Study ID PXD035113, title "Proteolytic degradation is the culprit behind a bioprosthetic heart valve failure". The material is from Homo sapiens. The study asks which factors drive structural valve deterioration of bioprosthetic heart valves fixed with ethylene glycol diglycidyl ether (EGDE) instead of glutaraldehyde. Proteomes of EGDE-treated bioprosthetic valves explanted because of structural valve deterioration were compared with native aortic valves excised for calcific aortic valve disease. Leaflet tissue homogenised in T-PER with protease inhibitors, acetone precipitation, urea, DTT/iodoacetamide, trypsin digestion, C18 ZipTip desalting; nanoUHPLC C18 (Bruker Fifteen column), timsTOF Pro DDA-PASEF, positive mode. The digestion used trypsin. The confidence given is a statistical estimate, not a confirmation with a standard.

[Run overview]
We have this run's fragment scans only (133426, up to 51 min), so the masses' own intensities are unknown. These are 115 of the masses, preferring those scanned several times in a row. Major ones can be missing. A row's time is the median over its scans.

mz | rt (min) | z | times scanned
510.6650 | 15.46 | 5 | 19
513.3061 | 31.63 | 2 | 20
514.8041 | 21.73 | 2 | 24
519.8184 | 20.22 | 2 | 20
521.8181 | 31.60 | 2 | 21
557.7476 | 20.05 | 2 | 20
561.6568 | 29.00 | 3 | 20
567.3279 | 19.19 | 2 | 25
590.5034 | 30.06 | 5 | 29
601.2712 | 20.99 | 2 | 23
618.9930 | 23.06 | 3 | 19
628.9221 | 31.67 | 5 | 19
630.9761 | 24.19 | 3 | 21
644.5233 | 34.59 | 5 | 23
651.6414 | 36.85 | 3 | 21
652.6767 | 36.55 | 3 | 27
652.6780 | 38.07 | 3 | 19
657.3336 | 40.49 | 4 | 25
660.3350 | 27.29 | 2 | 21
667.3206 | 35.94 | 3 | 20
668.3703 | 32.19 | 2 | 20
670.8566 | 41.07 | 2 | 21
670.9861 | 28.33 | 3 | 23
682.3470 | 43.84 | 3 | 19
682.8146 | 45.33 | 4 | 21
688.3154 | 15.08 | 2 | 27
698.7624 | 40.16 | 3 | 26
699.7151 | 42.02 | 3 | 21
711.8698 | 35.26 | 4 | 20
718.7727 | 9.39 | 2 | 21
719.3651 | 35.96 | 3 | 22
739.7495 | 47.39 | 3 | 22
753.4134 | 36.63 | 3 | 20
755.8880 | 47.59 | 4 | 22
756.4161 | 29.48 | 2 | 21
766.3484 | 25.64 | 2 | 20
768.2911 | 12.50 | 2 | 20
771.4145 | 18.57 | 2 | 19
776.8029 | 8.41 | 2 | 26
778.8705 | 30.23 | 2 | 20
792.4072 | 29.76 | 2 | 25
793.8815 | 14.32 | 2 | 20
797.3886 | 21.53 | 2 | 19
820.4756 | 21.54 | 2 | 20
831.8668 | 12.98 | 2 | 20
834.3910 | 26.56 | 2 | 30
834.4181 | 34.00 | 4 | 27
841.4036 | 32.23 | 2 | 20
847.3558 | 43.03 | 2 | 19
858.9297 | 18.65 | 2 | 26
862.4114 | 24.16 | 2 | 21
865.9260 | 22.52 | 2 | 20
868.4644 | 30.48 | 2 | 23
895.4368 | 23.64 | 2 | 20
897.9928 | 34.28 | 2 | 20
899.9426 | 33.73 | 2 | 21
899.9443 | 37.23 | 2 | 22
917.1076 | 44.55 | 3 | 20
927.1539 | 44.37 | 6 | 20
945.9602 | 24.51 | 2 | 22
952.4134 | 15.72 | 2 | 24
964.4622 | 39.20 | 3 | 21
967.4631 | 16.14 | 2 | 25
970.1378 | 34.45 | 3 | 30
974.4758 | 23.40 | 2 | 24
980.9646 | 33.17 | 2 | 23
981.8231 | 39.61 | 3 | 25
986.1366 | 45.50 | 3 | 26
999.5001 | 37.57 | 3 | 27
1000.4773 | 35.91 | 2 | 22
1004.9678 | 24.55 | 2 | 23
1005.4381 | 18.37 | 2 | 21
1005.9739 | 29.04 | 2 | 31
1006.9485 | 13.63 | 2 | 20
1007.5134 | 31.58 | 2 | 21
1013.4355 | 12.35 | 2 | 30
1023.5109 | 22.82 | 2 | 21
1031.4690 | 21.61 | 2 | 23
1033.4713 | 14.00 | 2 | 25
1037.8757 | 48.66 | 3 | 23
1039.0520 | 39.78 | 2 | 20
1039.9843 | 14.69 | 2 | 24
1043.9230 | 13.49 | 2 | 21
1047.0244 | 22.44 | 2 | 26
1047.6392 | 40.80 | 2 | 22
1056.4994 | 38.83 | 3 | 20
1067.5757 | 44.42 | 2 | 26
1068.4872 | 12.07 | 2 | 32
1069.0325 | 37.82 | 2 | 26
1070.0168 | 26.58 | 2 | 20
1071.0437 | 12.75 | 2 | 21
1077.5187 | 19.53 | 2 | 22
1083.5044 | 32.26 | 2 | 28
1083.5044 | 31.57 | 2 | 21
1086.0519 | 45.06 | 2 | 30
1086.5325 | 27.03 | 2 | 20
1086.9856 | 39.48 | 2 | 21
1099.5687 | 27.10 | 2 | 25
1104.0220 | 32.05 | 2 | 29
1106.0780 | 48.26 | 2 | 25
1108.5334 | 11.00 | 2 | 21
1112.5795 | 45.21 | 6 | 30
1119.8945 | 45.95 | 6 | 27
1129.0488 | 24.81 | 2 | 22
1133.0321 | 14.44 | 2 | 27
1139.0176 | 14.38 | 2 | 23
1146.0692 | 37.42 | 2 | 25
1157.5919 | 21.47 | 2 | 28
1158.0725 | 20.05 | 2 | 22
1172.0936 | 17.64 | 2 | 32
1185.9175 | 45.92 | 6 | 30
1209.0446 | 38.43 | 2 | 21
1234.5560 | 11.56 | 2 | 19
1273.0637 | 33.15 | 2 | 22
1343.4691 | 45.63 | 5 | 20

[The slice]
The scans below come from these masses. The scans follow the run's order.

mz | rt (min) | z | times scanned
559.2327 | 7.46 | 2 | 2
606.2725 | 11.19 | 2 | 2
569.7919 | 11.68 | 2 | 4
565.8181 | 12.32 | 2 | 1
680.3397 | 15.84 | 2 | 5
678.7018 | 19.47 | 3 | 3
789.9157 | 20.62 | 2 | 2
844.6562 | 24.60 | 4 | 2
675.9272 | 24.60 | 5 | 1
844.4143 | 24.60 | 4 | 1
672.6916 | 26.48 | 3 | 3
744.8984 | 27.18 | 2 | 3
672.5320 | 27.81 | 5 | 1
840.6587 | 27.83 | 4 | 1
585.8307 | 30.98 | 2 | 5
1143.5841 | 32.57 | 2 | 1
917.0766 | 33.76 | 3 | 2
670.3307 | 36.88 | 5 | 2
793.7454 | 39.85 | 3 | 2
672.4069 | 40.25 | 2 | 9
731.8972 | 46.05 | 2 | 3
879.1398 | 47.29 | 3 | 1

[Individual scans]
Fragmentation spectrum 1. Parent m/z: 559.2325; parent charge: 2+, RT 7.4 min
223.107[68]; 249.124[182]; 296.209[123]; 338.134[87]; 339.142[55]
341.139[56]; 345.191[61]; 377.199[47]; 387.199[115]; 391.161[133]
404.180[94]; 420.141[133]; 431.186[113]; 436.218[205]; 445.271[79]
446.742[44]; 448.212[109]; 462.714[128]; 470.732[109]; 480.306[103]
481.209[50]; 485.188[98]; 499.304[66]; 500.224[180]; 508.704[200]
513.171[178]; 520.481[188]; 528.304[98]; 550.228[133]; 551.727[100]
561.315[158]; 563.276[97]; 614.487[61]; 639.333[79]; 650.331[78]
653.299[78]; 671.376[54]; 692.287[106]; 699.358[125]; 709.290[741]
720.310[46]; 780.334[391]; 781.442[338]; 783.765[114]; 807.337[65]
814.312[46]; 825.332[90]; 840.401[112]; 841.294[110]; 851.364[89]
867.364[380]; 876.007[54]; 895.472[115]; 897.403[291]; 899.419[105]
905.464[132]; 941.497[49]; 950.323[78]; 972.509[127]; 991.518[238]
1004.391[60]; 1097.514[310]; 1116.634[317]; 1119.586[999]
Annotated peaks: {"y4": 448.212, "y6": 709.290, "y7": 780.334, "y8": 867.364, "b3": 338.134, "y4-NH3": 431.186, "b4-H2O": 391.161, "a2": 223.107, "p-H2O++": 550.228}
Proposed peptides: {"SYSAC[Carbamidomethyl]TTDGR": "90%"}

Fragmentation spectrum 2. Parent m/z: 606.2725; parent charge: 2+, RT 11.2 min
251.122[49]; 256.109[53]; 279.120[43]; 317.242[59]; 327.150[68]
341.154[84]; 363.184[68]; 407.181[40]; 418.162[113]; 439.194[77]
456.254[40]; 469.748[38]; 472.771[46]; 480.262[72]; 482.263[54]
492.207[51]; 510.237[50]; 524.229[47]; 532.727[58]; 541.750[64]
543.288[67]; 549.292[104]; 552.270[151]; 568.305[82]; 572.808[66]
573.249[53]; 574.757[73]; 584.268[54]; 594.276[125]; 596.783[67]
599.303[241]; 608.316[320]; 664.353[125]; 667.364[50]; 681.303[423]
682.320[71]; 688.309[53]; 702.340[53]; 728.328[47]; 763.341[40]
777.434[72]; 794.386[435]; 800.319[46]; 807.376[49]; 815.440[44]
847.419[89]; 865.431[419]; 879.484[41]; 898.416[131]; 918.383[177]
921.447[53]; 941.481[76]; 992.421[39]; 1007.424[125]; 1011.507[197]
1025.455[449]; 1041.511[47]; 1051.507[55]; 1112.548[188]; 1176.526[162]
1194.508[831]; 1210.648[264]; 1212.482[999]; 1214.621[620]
Annotated peaks: {"y4": 594.276, "y5": 681.303, "y5++": 341.154, "y6": 794.386, "y7": 865.431, "y8": 1025.455, "b3": 418.162, "y7-H2O": 847.419}
Proposed peptides: {"WC[Carbamidomethyl]ALSH[Oxidation]HER": "35%", "WC[Carbamidomethyl]ALSHH[Oxidation]ER": "35%"}

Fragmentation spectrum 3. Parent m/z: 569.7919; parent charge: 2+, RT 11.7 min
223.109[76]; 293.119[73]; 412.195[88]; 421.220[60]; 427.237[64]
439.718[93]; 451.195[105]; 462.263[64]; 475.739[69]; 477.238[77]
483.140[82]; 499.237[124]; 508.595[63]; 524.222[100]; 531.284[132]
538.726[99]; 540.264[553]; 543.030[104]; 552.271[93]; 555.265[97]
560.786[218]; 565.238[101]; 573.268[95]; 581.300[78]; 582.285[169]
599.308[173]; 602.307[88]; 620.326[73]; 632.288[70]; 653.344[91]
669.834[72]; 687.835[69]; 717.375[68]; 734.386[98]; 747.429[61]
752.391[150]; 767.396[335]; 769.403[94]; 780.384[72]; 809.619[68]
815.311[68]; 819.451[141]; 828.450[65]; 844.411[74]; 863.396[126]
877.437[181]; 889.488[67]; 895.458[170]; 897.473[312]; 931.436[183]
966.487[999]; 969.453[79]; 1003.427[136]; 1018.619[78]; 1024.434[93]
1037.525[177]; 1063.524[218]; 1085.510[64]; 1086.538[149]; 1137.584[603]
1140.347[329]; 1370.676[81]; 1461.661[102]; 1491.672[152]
Annotated peaks: {"y4": 540.264, "y5": 653.344, "y6": 767.396, "y7": 895.458, "y8": 966.487, "y9": 1037.525, "b6": 599.308, "y7-H2O": 877.437, "y7-NH3++": 439.718, "b6-H2O": 581.300, "b6-NH3": 582.285, "p-H2O++": 560.786}
Proposed peptides: {"TAAQNLYEKT": "99%"}

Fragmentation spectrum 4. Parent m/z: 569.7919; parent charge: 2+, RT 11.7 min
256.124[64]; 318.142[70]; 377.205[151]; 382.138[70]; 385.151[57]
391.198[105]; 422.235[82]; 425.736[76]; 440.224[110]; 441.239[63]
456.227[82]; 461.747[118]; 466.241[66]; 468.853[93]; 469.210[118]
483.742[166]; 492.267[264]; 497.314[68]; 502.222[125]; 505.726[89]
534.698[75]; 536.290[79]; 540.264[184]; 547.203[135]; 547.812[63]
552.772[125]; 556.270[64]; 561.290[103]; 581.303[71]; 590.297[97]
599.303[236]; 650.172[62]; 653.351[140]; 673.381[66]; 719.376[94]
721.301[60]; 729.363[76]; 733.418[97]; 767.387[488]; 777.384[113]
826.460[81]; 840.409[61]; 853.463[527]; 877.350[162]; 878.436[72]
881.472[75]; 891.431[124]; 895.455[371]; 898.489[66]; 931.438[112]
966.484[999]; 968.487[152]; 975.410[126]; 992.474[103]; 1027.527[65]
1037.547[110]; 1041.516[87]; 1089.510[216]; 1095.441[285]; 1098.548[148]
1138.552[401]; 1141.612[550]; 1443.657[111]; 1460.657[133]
The same precursor as scan 3 and at about the same time. The peaks in common include scan 3's b6, y4, y5, y6, y7 and y8.
Annotated peaks: {"y3": 377.205, "y4": 540.264, "y5": 653.351, "y6": 767.387, "y7": 895.455, "y8": 966.484, "y8++": 483.742, "b6": 599.303, "b8": 891.431, "y7-NH3": 878.436, "b5-NH3": 469.210, "b6-H2O": 581.303, "int. NLY": 391.198}
Proposed peptides: {"TAAQNLYEKT": "99%"}

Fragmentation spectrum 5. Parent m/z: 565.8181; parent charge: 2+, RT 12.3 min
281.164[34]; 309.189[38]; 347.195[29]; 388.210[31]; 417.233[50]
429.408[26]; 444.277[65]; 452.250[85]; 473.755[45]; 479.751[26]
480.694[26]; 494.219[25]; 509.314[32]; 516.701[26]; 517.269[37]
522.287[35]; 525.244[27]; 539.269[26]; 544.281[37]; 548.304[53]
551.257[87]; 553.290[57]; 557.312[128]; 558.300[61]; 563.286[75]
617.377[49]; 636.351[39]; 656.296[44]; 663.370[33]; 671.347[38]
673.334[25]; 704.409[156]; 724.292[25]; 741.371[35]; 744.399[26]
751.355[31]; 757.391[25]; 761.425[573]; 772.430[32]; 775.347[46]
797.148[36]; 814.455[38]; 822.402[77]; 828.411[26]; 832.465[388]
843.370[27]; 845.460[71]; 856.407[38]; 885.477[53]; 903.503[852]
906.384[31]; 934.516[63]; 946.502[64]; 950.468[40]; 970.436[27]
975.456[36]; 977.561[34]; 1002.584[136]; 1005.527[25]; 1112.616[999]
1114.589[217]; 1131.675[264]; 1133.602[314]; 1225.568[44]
Annotated peaks: {"y5": 617.377, "y5++": 309.189, "y6": 704.409, "y7": 761.425, "y8": 832.465, "y9": 903.503, "y9++": 452.250, "y10": 1002.584, "b9": 828.411, "y7-NH3": 744.399, "y8-H2O": 814.455, "y9-H2O": 885.477, "b3-H2O": 281.164, "p-NH3++": 557.312}
Proposed peptides: {"QVAAGSSNLKR": "99%"}

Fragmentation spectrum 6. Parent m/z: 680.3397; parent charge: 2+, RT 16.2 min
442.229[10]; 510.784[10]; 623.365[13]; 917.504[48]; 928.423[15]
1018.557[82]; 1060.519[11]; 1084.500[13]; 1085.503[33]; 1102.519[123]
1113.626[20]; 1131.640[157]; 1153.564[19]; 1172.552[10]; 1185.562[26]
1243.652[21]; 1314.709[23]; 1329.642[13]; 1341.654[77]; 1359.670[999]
Annotated peaks: {"y9": 1102.519, "b10": 1185.562, "y9-H2O": 1084.500, "y9-NH3": 1085.503, "y10-NH3": 1172.552, "p": 1359.670}
Proposed peptides: {"[Carbamidomethyl]-LSPLGEEMRDR": "40%"}

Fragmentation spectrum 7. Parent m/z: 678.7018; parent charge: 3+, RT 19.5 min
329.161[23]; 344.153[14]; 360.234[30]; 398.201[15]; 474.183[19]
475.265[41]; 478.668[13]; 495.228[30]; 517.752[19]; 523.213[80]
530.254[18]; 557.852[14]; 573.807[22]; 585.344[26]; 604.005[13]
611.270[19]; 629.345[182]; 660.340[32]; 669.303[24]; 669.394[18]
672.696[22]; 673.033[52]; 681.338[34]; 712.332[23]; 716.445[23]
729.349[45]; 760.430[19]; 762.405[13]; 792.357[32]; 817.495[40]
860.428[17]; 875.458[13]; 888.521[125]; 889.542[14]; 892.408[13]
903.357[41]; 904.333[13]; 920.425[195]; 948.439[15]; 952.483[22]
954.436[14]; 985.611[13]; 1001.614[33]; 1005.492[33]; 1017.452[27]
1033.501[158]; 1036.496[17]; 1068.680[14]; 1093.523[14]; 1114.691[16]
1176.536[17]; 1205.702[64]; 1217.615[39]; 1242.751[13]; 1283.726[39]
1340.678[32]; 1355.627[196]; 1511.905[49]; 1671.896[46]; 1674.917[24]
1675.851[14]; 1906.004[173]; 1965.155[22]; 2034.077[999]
Annotated peaks: {"y3": 360.234, "y4": 475.265, "y6": 716.445, "y7": 817.495, "y8": 888.521, "y9": 1001.614, "y10": 1114.691, "y10++": 557.852, "y11": 1242.751, "y14": 1511.905, "y15": 1671.896, "y17": 1906.004, "b5": 523.213, "b8": 792.357, "b10": 1033.501, "b12": 1217.615, "a10": 1005.492, "p-H2O+++": 672.696, "p-NH3+++": 673.033, "int. N[Deamidated]GR": 329.161}
Proposed peptides: {"AGPHC[Carbamidomethyl]PTAQLIATLKN[Deamidated]GRK": "95%"}

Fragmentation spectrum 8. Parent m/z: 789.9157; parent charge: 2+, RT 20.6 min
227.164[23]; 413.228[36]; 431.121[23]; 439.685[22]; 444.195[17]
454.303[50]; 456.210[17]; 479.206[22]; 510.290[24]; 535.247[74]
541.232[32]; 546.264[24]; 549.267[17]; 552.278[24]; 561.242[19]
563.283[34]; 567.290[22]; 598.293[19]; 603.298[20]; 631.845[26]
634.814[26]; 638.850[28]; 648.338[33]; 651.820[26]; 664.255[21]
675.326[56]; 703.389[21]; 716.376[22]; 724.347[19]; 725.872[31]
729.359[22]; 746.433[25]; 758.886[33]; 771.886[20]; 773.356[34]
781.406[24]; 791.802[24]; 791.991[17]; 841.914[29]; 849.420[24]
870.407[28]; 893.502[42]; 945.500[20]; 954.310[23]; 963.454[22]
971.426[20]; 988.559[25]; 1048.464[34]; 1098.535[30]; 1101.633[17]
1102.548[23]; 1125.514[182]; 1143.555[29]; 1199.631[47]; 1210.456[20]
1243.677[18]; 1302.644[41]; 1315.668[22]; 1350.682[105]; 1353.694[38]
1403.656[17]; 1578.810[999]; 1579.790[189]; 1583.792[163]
Annotated peaks: {"y4": 454.303, "y9": 988.559, "y10": 1101.633, "y13++": 716.376, "b10": 1125.514, "b12": 1350.682, "y11-NH3": 1199.631, "p-NH3++": 781.406, "p": 1578.810}
Proposed peptides: {"FTNDIKDAGYPKPI": "55%"}

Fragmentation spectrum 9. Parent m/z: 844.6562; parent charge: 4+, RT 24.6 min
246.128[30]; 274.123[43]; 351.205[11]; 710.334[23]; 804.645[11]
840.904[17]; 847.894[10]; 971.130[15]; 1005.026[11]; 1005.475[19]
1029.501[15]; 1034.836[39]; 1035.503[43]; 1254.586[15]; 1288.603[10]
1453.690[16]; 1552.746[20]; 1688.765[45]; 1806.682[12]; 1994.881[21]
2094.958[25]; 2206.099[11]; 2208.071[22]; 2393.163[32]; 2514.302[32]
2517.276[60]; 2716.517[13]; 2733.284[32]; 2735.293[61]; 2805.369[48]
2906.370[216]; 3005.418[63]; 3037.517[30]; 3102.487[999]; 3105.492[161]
Annotated peaks: {"y18": 2094.958, "y19": 2208.071, "y21": 2393.163, "y22++": 1254.586, "y25": 2805.369, "y26": 2906.370, "y26++": 1453.690, "y27": 3005.418, "y28+++": 1034.836, "y29++++": 804.645, "b2": 274.123, "b28": 3102.487, "a2": 246.128}
Proposed peptides: {"C[Carbamidomethyl]LPVTAPEN[Deamidated]GKIVSSAM[Oxidation]EPDREYHFGQAVR": "70%", "C[Carbamidomethyl]LPVTAPEN[Deamidated]GKIVSSAMEP[Oxidation]DREYHFGQAVR": "10%", "C[Carbamidomethyl]LPVTAPEN[Deamidated]GKIVSSAMEPDREYH[Oxidation]FGQAVR": "5%"}

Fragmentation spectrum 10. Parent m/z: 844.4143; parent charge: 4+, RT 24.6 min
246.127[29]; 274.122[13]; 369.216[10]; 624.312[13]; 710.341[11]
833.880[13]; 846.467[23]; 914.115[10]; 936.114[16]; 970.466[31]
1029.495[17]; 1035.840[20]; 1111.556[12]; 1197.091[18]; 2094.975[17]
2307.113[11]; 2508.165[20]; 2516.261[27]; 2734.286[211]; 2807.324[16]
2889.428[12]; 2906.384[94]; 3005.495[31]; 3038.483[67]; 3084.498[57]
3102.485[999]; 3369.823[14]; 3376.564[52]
Annotated peaks: {"y18": 2094.975, "y21++": 1197.091, "b2": 274.122, "y28-NH3": 3084.498, "b6-H2O": 624.312, "a2": 246.127}
Proposed peptides: {"C[Carbamidomethyl]LPVTAPENGKIVSSAM[Oxidation]EPDREYHFGQAVR": "60%"}

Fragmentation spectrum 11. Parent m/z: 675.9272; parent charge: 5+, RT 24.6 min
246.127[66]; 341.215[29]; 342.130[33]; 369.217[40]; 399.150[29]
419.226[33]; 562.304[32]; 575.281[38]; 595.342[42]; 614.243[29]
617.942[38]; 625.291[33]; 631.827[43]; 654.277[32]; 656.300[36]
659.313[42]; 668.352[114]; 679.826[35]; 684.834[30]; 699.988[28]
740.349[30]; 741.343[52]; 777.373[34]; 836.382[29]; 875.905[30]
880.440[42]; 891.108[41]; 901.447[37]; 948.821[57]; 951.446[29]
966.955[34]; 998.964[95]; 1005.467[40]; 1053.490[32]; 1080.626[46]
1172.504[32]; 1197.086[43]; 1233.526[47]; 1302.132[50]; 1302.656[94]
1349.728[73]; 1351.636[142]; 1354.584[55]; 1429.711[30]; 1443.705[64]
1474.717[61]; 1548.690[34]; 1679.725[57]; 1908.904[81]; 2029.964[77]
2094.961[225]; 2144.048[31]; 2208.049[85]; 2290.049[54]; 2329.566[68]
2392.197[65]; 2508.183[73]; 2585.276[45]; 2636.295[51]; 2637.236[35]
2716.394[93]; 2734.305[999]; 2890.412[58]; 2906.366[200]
Annotated peaks: {"y10++": 631.827, "y12": 1474.717, "y14++": 875.905, "y18": 2094.961, "y19": 2208.049, "y21++": 1197.086, "y22": 2508.183, "y23": 2637.236, "y24": 2734.305, "y26": 2906.366, "b18++": 951.446, "y19-CH4SO": 2144.048, "a2": 246.127, "int. PEN[Deamidated]": 342.130, "int. PEN[Deamidated]G": 399.150}
Proposed peptides: {"C[Carbamidomethyl]LPVTAPEN[Deamidated]GKIVSSAM[Oxidation]EPDREYHFGQAVR": "90%"}

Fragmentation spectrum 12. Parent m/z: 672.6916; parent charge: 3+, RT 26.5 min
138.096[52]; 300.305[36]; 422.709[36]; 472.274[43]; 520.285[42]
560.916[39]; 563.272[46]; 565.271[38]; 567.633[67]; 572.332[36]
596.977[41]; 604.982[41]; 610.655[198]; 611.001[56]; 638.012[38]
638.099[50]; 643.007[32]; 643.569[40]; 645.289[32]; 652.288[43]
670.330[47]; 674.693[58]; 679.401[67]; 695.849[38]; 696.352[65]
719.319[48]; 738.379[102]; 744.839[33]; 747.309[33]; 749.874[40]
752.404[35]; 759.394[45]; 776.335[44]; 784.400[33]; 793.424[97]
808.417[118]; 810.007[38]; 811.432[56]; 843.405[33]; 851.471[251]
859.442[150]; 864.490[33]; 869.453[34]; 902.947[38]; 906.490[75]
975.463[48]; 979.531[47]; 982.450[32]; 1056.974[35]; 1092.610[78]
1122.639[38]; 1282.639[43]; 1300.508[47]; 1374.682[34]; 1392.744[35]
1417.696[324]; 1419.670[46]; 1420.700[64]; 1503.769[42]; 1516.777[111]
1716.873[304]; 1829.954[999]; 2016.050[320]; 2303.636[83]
Annotated peaks: {"y6": 738.379, "y7": 851.471, "y11": 1417.696, "y12": 1516.777, "y13++": 808.417, "y14": 1716.873, "y15": 1829.954, "y15+++": 610.655, "b8": 864.490, "b9": 979.531, "b12": 1392.744, "y12-H2O++": 749.874, "y15-H2O++": 906.490}
Proposed peptides: {"SVLTVVHQDWLNGKEYK": "99%"}

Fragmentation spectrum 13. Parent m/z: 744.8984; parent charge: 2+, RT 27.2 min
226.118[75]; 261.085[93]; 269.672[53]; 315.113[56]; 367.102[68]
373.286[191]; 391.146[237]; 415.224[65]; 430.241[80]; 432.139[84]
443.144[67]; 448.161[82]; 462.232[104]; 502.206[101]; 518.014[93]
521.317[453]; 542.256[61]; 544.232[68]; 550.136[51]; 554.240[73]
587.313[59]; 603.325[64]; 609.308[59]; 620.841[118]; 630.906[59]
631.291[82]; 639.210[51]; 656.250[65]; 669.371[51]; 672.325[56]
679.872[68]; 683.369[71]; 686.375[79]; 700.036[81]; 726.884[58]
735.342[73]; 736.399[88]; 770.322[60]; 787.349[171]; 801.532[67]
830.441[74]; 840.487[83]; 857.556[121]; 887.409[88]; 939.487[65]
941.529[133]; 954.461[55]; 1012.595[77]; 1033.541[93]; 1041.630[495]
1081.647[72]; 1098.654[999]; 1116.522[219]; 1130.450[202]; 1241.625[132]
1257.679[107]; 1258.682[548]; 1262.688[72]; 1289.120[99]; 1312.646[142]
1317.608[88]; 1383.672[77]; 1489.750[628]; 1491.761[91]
Annotated peaks: {"y3": 373.286, "y8": 857.556, "y10": 1041.630, "y10++": 521.317, "y11": 1098.654, "y12": 1258.682, "b3": 391.146, "b4": 448.161, "b11": 1116.522, "y12-H2O++": 620.841, "p-NH3++": 736.399, "int. C[Carbamidomethyl]GP": 315.113}
Proposed peptides: {"MVC[Carbamidomethyl]GPSGSQLVLLK": "90%"}

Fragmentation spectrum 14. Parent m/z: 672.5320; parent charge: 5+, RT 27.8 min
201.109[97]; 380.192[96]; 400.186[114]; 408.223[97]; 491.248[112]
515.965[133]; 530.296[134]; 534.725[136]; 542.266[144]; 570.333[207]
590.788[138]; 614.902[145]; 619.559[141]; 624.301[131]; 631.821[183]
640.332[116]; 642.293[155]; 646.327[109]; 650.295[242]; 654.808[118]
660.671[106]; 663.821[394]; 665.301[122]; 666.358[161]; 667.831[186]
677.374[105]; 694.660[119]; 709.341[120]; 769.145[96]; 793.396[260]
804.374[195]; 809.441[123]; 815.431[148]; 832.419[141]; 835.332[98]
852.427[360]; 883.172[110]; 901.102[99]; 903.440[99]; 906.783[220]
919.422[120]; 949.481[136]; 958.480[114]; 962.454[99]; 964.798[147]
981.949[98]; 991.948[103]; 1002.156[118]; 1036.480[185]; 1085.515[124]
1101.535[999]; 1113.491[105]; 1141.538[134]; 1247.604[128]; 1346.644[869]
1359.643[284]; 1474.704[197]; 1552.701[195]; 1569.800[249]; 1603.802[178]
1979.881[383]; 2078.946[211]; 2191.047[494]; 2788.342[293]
Annotated peaks: {"y5": 530.296, "y6": 677.374, "y10++": 631.821, "y12": 1474.704, "y15++": 903.440, "y17": 1979.881, "y18": 2078.946, "y25": 2788.342, "y11-H2O": 1359.643, "y17-NH3++": 981.949, "b6-H2O": 624.301}
Proposed peptides: {"C[Carbamidomethyl]LPVTAPENGKIVSSAMEPDREYHFGQAVR": "90%"}

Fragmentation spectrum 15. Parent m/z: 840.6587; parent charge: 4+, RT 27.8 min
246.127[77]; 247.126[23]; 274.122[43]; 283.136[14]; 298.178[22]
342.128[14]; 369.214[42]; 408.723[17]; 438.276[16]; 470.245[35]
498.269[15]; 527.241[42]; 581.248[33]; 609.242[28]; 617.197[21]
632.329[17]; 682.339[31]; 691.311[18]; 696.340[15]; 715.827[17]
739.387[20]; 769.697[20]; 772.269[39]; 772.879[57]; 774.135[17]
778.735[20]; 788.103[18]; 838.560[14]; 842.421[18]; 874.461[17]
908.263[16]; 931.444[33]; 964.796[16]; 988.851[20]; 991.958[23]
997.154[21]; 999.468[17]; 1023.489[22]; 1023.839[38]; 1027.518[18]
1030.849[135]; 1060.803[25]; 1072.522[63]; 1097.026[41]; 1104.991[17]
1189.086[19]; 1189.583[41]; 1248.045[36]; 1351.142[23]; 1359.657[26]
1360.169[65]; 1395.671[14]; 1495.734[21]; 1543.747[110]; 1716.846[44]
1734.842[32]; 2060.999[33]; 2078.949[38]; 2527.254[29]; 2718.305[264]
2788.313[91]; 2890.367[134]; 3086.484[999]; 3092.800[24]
Annotated peaks: {"y19++": 1097.026, "y21++": 1189.583, "y24": 2718.305, "y24++": 1359.657, "y26": 2890.367, "y27+++": 997.154, "b2": 274.122, "b4": 470.245, "b7": 739.387, "b28": 3086.484, "b28++": 1543.747, "y24-NH3++": 1351.142, "b12-NH3++": 632.329, "b20-H2O": 2078.949, "a2": 246.127, "int. PVT": 298.178, "int. EPD": 342.128, "int. PVTA": 369.214, "y24++ M+1": 1360.169}
Proposed peptides: {"C[Carbamidomethyl]LPVTAPENGKIVSSAMEPDREYHFGQ[Deamidated]AVR": "70%", "C[Carbamidomethyl]LPVTAPEN[Deamidated]GKIVSSAMEPDREYHFGQAVR": "5%"}

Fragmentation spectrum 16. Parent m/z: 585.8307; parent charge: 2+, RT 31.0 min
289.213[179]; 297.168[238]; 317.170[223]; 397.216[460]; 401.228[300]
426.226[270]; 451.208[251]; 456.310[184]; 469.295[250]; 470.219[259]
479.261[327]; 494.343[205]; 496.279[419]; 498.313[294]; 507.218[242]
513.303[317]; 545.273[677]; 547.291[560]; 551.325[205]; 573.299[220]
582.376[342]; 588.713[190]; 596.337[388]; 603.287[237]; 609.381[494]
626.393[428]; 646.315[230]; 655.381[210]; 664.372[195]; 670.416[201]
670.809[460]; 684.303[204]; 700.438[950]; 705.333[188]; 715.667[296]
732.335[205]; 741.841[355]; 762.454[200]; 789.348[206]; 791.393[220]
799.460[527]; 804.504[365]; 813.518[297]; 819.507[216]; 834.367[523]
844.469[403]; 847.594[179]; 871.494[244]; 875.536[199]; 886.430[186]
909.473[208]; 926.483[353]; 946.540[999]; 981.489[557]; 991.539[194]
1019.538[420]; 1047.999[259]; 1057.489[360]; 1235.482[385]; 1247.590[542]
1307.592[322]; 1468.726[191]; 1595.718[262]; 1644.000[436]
Annotated peaks: {"y5": 545.273, "y6": 646.315, "b6": 626.393, "y9-H2O": 926.483, "b8-H2O": 804.504, "b9-H2O": 875.536}
Proposed peptides: {"ILLQGTPVAQM": "45%"}

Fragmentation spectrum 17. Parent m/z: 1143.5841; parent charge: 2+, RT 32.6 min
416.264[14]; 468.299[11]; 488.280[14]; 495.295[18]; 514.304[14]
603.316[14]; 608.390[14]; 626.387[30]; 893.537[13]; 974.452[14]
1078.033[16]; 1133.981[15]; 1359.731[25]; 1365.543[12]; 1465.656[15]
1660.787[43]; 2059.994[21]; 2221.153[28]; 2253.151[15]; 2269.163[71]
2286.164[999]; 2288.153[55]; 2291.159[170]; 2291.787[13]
Annotated peaks: {"y4": 488.280, "y5": 603.316, "y15": 1660.787, "y19": 2059.994, "b6": 626.387, "b9": 893.537, "b20++": 1078.033, "p": 2286.164}
Proposed peptides: {"ILLQGTPVAQM[Oxidation]TEDAVDAERL": "90%"}

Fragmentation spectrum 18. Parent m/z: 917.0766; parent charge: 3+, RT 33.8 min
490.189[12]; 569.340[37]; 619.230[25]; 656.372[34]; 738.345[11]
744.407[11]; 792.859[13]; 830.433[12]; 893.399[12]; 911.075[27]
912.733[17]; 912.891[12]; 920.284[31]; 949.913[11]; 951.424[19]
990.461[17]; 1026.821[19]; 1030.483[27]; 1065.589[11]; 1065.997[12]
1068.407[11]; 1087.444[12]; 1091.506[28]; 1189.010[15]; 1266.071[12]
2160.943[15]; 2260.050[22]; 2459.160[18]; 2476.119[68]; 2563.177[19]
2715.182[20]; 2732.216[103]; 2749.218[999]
Annotated peaks: {"y5": 569.340, "y6": 656.372, "y8": 830.433, "y9": 990.461, "y10": 1091.506, "y17++": 1030.483, "y18++": 1065.997, "y19": 2260.050, "y21": 2476.119, "y22": 2563.177, "b4": 490.189, "b5": 619.230, "b9": 1068.407, "p-H2O+++": 911.075, "p": 2749.218}
Proposed peptides: {"WSTDEANTYFKEWTC[Carbamidomethyl]SSSPSLPR": "99%"}

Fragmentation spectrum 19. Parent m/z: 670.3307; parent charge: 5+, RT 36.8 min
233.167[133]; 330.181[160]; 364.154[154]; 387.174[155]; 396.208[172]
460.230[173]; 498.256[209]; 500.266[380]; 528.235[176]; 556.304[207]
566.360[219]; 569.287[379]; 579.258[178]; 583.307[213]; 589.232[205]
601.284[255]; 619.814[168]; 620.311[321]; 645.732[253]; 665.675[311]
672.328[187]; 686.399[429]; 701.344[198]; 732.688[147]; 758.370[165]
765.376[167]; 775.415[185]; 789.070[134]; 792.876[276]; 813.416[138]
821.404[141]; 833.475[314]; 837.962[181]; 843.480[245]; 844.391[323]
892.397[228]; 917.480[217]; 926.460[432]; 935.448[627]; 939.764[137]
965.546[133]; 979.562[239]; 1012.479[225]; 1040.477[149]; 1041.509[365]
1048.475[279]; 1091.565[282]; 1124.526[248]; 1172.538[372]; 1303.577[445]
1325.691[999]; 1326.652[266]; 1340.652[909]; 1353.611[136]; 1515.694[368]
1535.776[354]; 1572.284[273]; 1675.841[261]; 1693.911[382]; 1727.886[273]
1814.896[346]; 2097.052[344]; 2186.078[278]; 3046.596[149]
Annotated peaks: nothing assigned
Proposed peptides: no confident match

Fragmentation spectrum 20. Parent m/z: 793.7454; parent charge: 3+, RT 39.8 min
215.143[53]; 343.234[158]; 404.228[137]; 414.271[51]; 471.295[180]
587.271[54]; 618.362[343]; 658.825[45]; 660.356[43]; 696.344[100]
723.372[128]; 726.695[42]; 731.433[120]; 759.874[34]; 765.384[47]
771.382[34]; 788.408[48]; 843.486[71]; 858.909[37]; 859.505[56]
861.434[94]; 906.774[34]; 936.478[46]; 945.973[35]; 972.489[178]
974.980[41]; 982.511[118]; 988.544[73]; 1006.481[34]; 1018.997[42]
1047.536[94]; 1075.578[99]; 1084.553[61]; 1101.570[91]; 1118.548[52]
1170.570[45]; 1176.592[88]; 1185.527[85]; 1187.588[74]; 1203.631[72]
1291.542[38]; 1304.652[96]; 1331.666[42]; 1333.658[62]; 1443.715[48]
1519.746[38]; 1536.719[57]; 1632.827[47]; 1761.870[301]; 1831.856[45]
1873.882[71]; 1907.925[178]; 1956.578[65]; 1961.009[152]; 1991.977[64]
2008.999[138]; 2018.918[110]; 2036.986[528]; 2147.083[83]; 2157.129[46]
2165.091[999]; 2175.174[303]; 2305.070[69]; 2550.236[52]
Annotated peaks: {"y2": 215.143, "y3": 343.234, "y4": 414.271, "y5": 471.295, "y6": 618.362, "y8": 859.505, "y9": 988.544, "y10": 1075.578, "y11": 1203.631, "b9": 1047.536, "b10": 1176.592, "b11": 1304.652, "b12++": 696.344, "b15": 1761.870, "b18": 2036.986, "b18++": 1018.997, "b19": 2165.091, "y14-NH3++": 788.408, "y19-H2O": 2157.129, "b16-H2O++": 945.973, "b17-NH3++": 974.980, "b19-H2O": 2147.083, "a18": 2008.999, "int. FGAK": 404.228}
Proposed peptides: {"GFPIKEDFLEQSEQLFGAKPV": "99%"}

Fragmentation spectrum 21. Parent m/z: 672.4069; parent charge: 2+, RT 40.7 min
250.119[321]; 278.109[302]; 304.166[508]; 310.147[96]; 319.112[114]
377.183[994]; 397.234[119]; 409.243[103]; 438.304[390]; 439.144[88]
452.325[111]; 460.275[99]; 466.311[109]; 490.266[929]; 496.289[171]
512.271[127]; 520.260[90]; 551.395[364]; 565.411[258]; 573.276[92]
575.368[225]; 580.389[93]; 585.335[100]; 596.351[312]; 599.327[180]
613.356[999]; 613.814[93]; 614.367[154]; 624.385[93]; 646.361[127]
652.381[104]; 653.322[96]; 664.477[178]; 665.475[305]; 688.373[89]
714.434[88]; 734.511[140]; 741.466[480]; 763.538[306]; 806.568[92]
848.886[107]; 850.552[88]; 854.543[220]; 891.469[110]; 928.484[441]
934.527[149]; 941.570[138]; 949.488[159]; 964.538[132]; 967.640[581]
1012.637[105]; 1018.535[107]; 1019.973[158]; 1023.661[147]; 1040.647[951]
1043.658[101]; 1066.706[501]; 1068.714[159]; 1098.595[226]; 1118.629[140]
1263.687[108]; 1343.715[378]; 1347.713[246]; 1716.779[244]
Annotated peaks: {"y2": 304.166, "y6": 741.466, "y7": 854.543, "y8": 967.640, "y9": 1066.706, "b2": 278.109, "b3": 377.183, "b4": 490.266, "b8": 941.570, "b9": 1040.647, "b5-H2O": 585.335, "a2": 250.119, "int. KPLV": 438.304, "int. IIKP": 452.325, "int. PLVW": 496.289}
Proposed peptides: {"[Carbamidomethyl]-GYVIIKPLVWV": "70%"}

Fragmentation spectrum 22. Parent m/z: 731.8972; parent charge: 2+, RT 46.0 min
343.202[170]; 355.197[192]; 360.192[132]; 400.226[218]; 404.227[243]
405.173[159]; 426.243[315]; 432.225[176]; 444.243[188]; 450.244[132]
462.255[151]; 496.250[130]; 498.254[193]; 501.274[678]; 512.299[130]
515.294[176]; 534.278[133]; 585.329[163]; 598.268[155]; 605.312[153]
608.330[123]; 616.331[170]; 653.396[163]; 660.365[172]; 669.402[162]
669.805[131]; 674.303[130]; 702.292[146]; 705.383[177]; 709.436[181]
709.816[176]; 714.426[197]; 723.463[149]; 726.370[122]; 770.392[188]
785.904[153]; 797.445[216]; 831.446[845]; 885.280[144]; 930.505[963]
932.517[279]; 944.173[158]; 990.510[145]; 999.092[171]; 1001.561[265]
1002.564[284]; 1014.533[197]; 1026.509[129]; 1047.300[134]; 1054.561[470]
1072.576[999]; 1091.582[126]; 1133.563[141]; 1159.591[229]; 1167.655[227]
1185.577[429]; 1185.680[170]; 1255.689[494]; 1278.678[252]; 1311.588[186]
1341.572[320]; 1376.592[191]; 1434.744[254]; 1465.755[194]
Annotated peaks: {"y5": 462.255, "b5": 432.225, "b9": 831.446, "b10": 930.505, "b11": 1001.561, "b12": 1072.576, "b13": 1185.680, "y5-H2O": 444.243, "y11-NH3": 1014.533, "b12-H2O": 1054.561, "b13-H2O": 1167.655, "b14-NH3": 1255.689, "a5": 404.227, "b11 M+1": 1002.564}
Proposed peptides: {"GFGGLTGQIVAALSTA": "70%"}

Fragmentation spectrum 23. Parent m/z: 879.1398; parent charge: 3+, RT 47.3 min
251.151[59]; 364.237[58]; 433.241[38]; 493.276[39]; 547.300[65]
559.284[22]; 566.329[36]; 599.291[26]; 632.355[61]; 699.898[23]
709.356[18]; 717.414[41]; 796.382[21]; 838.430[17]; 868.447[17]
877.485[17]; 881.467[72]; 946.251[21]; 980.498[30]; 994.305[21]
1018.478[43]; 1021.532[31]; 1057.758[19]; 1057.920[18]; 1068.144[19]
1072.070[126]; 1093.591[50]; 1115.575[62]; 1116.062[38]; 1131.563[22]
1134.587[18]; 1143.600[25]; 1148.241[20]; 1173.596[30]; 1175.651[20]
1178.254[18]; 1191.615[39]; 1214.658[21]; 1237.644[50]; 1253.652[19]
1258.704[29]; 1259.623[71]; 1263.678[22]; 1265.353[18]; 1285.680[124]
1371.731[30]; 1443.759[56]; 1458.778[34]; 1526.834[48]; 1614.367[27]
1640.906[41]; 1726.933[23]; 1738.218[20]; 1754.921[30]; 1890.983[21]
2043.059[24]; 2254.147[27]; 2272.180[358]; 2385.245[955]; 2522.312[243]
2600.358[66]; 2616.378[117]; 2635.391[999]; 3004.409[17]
Annotated peaks: {"y5": 433.241, "y9": 881.467, "y10": 1018.478, "y11": 1131.563, "y13": 1259.623, "y15": 1443.759, "y18": 1726.933, "y21++": 1021.532, "y22++": 1072.070, "y23": 2272.180, "y24": 2385.245, "y25": 2522.312, "b2": 251.151, "b3": 364.237, "b4": 493.276, "b6": 709.356, "b7": 796.382, "b9": 980.498, "b10": 1093.591, "b10++": 547.300, "b12": 1263.678, "b12++": 632.355, "b14++": 717.414, "b17": 1754.921, "y23-H2O": 2254.147, "p": 2635.391}
Proposed peptides: {"LHLETDSLALVALGALDTALYAAGSK, carrying a sodium ion in place of a proton (+21.982 Da) at an undetermined site": "90%"}

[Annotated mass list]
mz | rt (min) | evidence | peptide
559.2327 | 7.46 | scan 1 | SYSAC[Carbamidomethyl]TTDGR
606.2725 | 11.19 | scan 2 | WC[Carbamidomethyl]ALSH[Oxidation]HER (only a guess)
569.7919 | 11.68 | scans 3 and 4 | TAAQNLYEKT
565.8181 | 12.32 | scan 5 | QVAAGSSNLKR
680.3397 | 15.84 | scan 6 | [Carbamidomethyl]-LSPLGEEMRDR (only a guess)
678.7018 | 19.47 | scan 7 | AGPHC[Carbamidomethyl]PTAQLIATLKN[Deamidated]GRK
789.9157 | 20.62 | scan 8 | FTNDIKDAGYPKPI (uncertain)
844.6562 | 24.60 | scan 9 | C[Carbamidomethyl]LPVTAPEN[Deamidated]GKIVSSAM[Oxidation]EPDREYHFGQAVR (uncertain)
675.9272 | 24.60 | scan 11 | C[Carbamidomethyl]LPVTAPEN[Deamidated]GKIVSSAM[Oxidation]EPDREYHFGQAVR
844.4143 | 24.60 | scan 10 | C[Carbamidomethyl]LPVTAPENGKIVSSAM[Oxidation]EPDREYHFGQAVR (uncertain)
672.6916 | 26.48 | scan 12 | SVLTVVHQDWLNGKEYK
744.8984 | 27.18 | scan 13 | MVC[Carbamidomethyl]GPSGSQLVLLK
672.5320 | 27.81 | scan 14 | C[Carbamidomethyl]LPVTAPENGKIVSSAMEPDREYHFGQAVR
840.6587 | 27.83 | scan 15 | C[Carbamidomethyl]LPVTAPENGKIVSSAMEPDREYHFGQ[Deamidated]AVR (uncertain)
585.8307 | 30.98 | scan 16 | ILLQGTPVAQM (only a guess)
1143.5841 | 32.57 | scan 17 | ILLQGTPVAQM[Oxidation]TEDAVDAERL
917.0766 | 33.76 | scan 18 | WSTDEANTYFKEWTC[Carbamidomethyl]SSSPSLPR
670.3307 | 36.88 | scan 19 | not assigned
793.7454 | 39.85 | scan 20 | GFPIKEDFLEQSEQLFGAKPV
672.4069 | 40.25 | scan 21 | [Carbamidomethyl]-GYVIIKPLVWV (uncertain)
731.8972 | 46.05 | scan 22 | GFGGLTGQIVAALSTA (uncertain)
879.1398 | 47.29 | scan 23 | LHLETDSLALVALGALDTALYAAGSK and a sodium ion in place of a proton (+21.982 Da), position not fixed by the fragments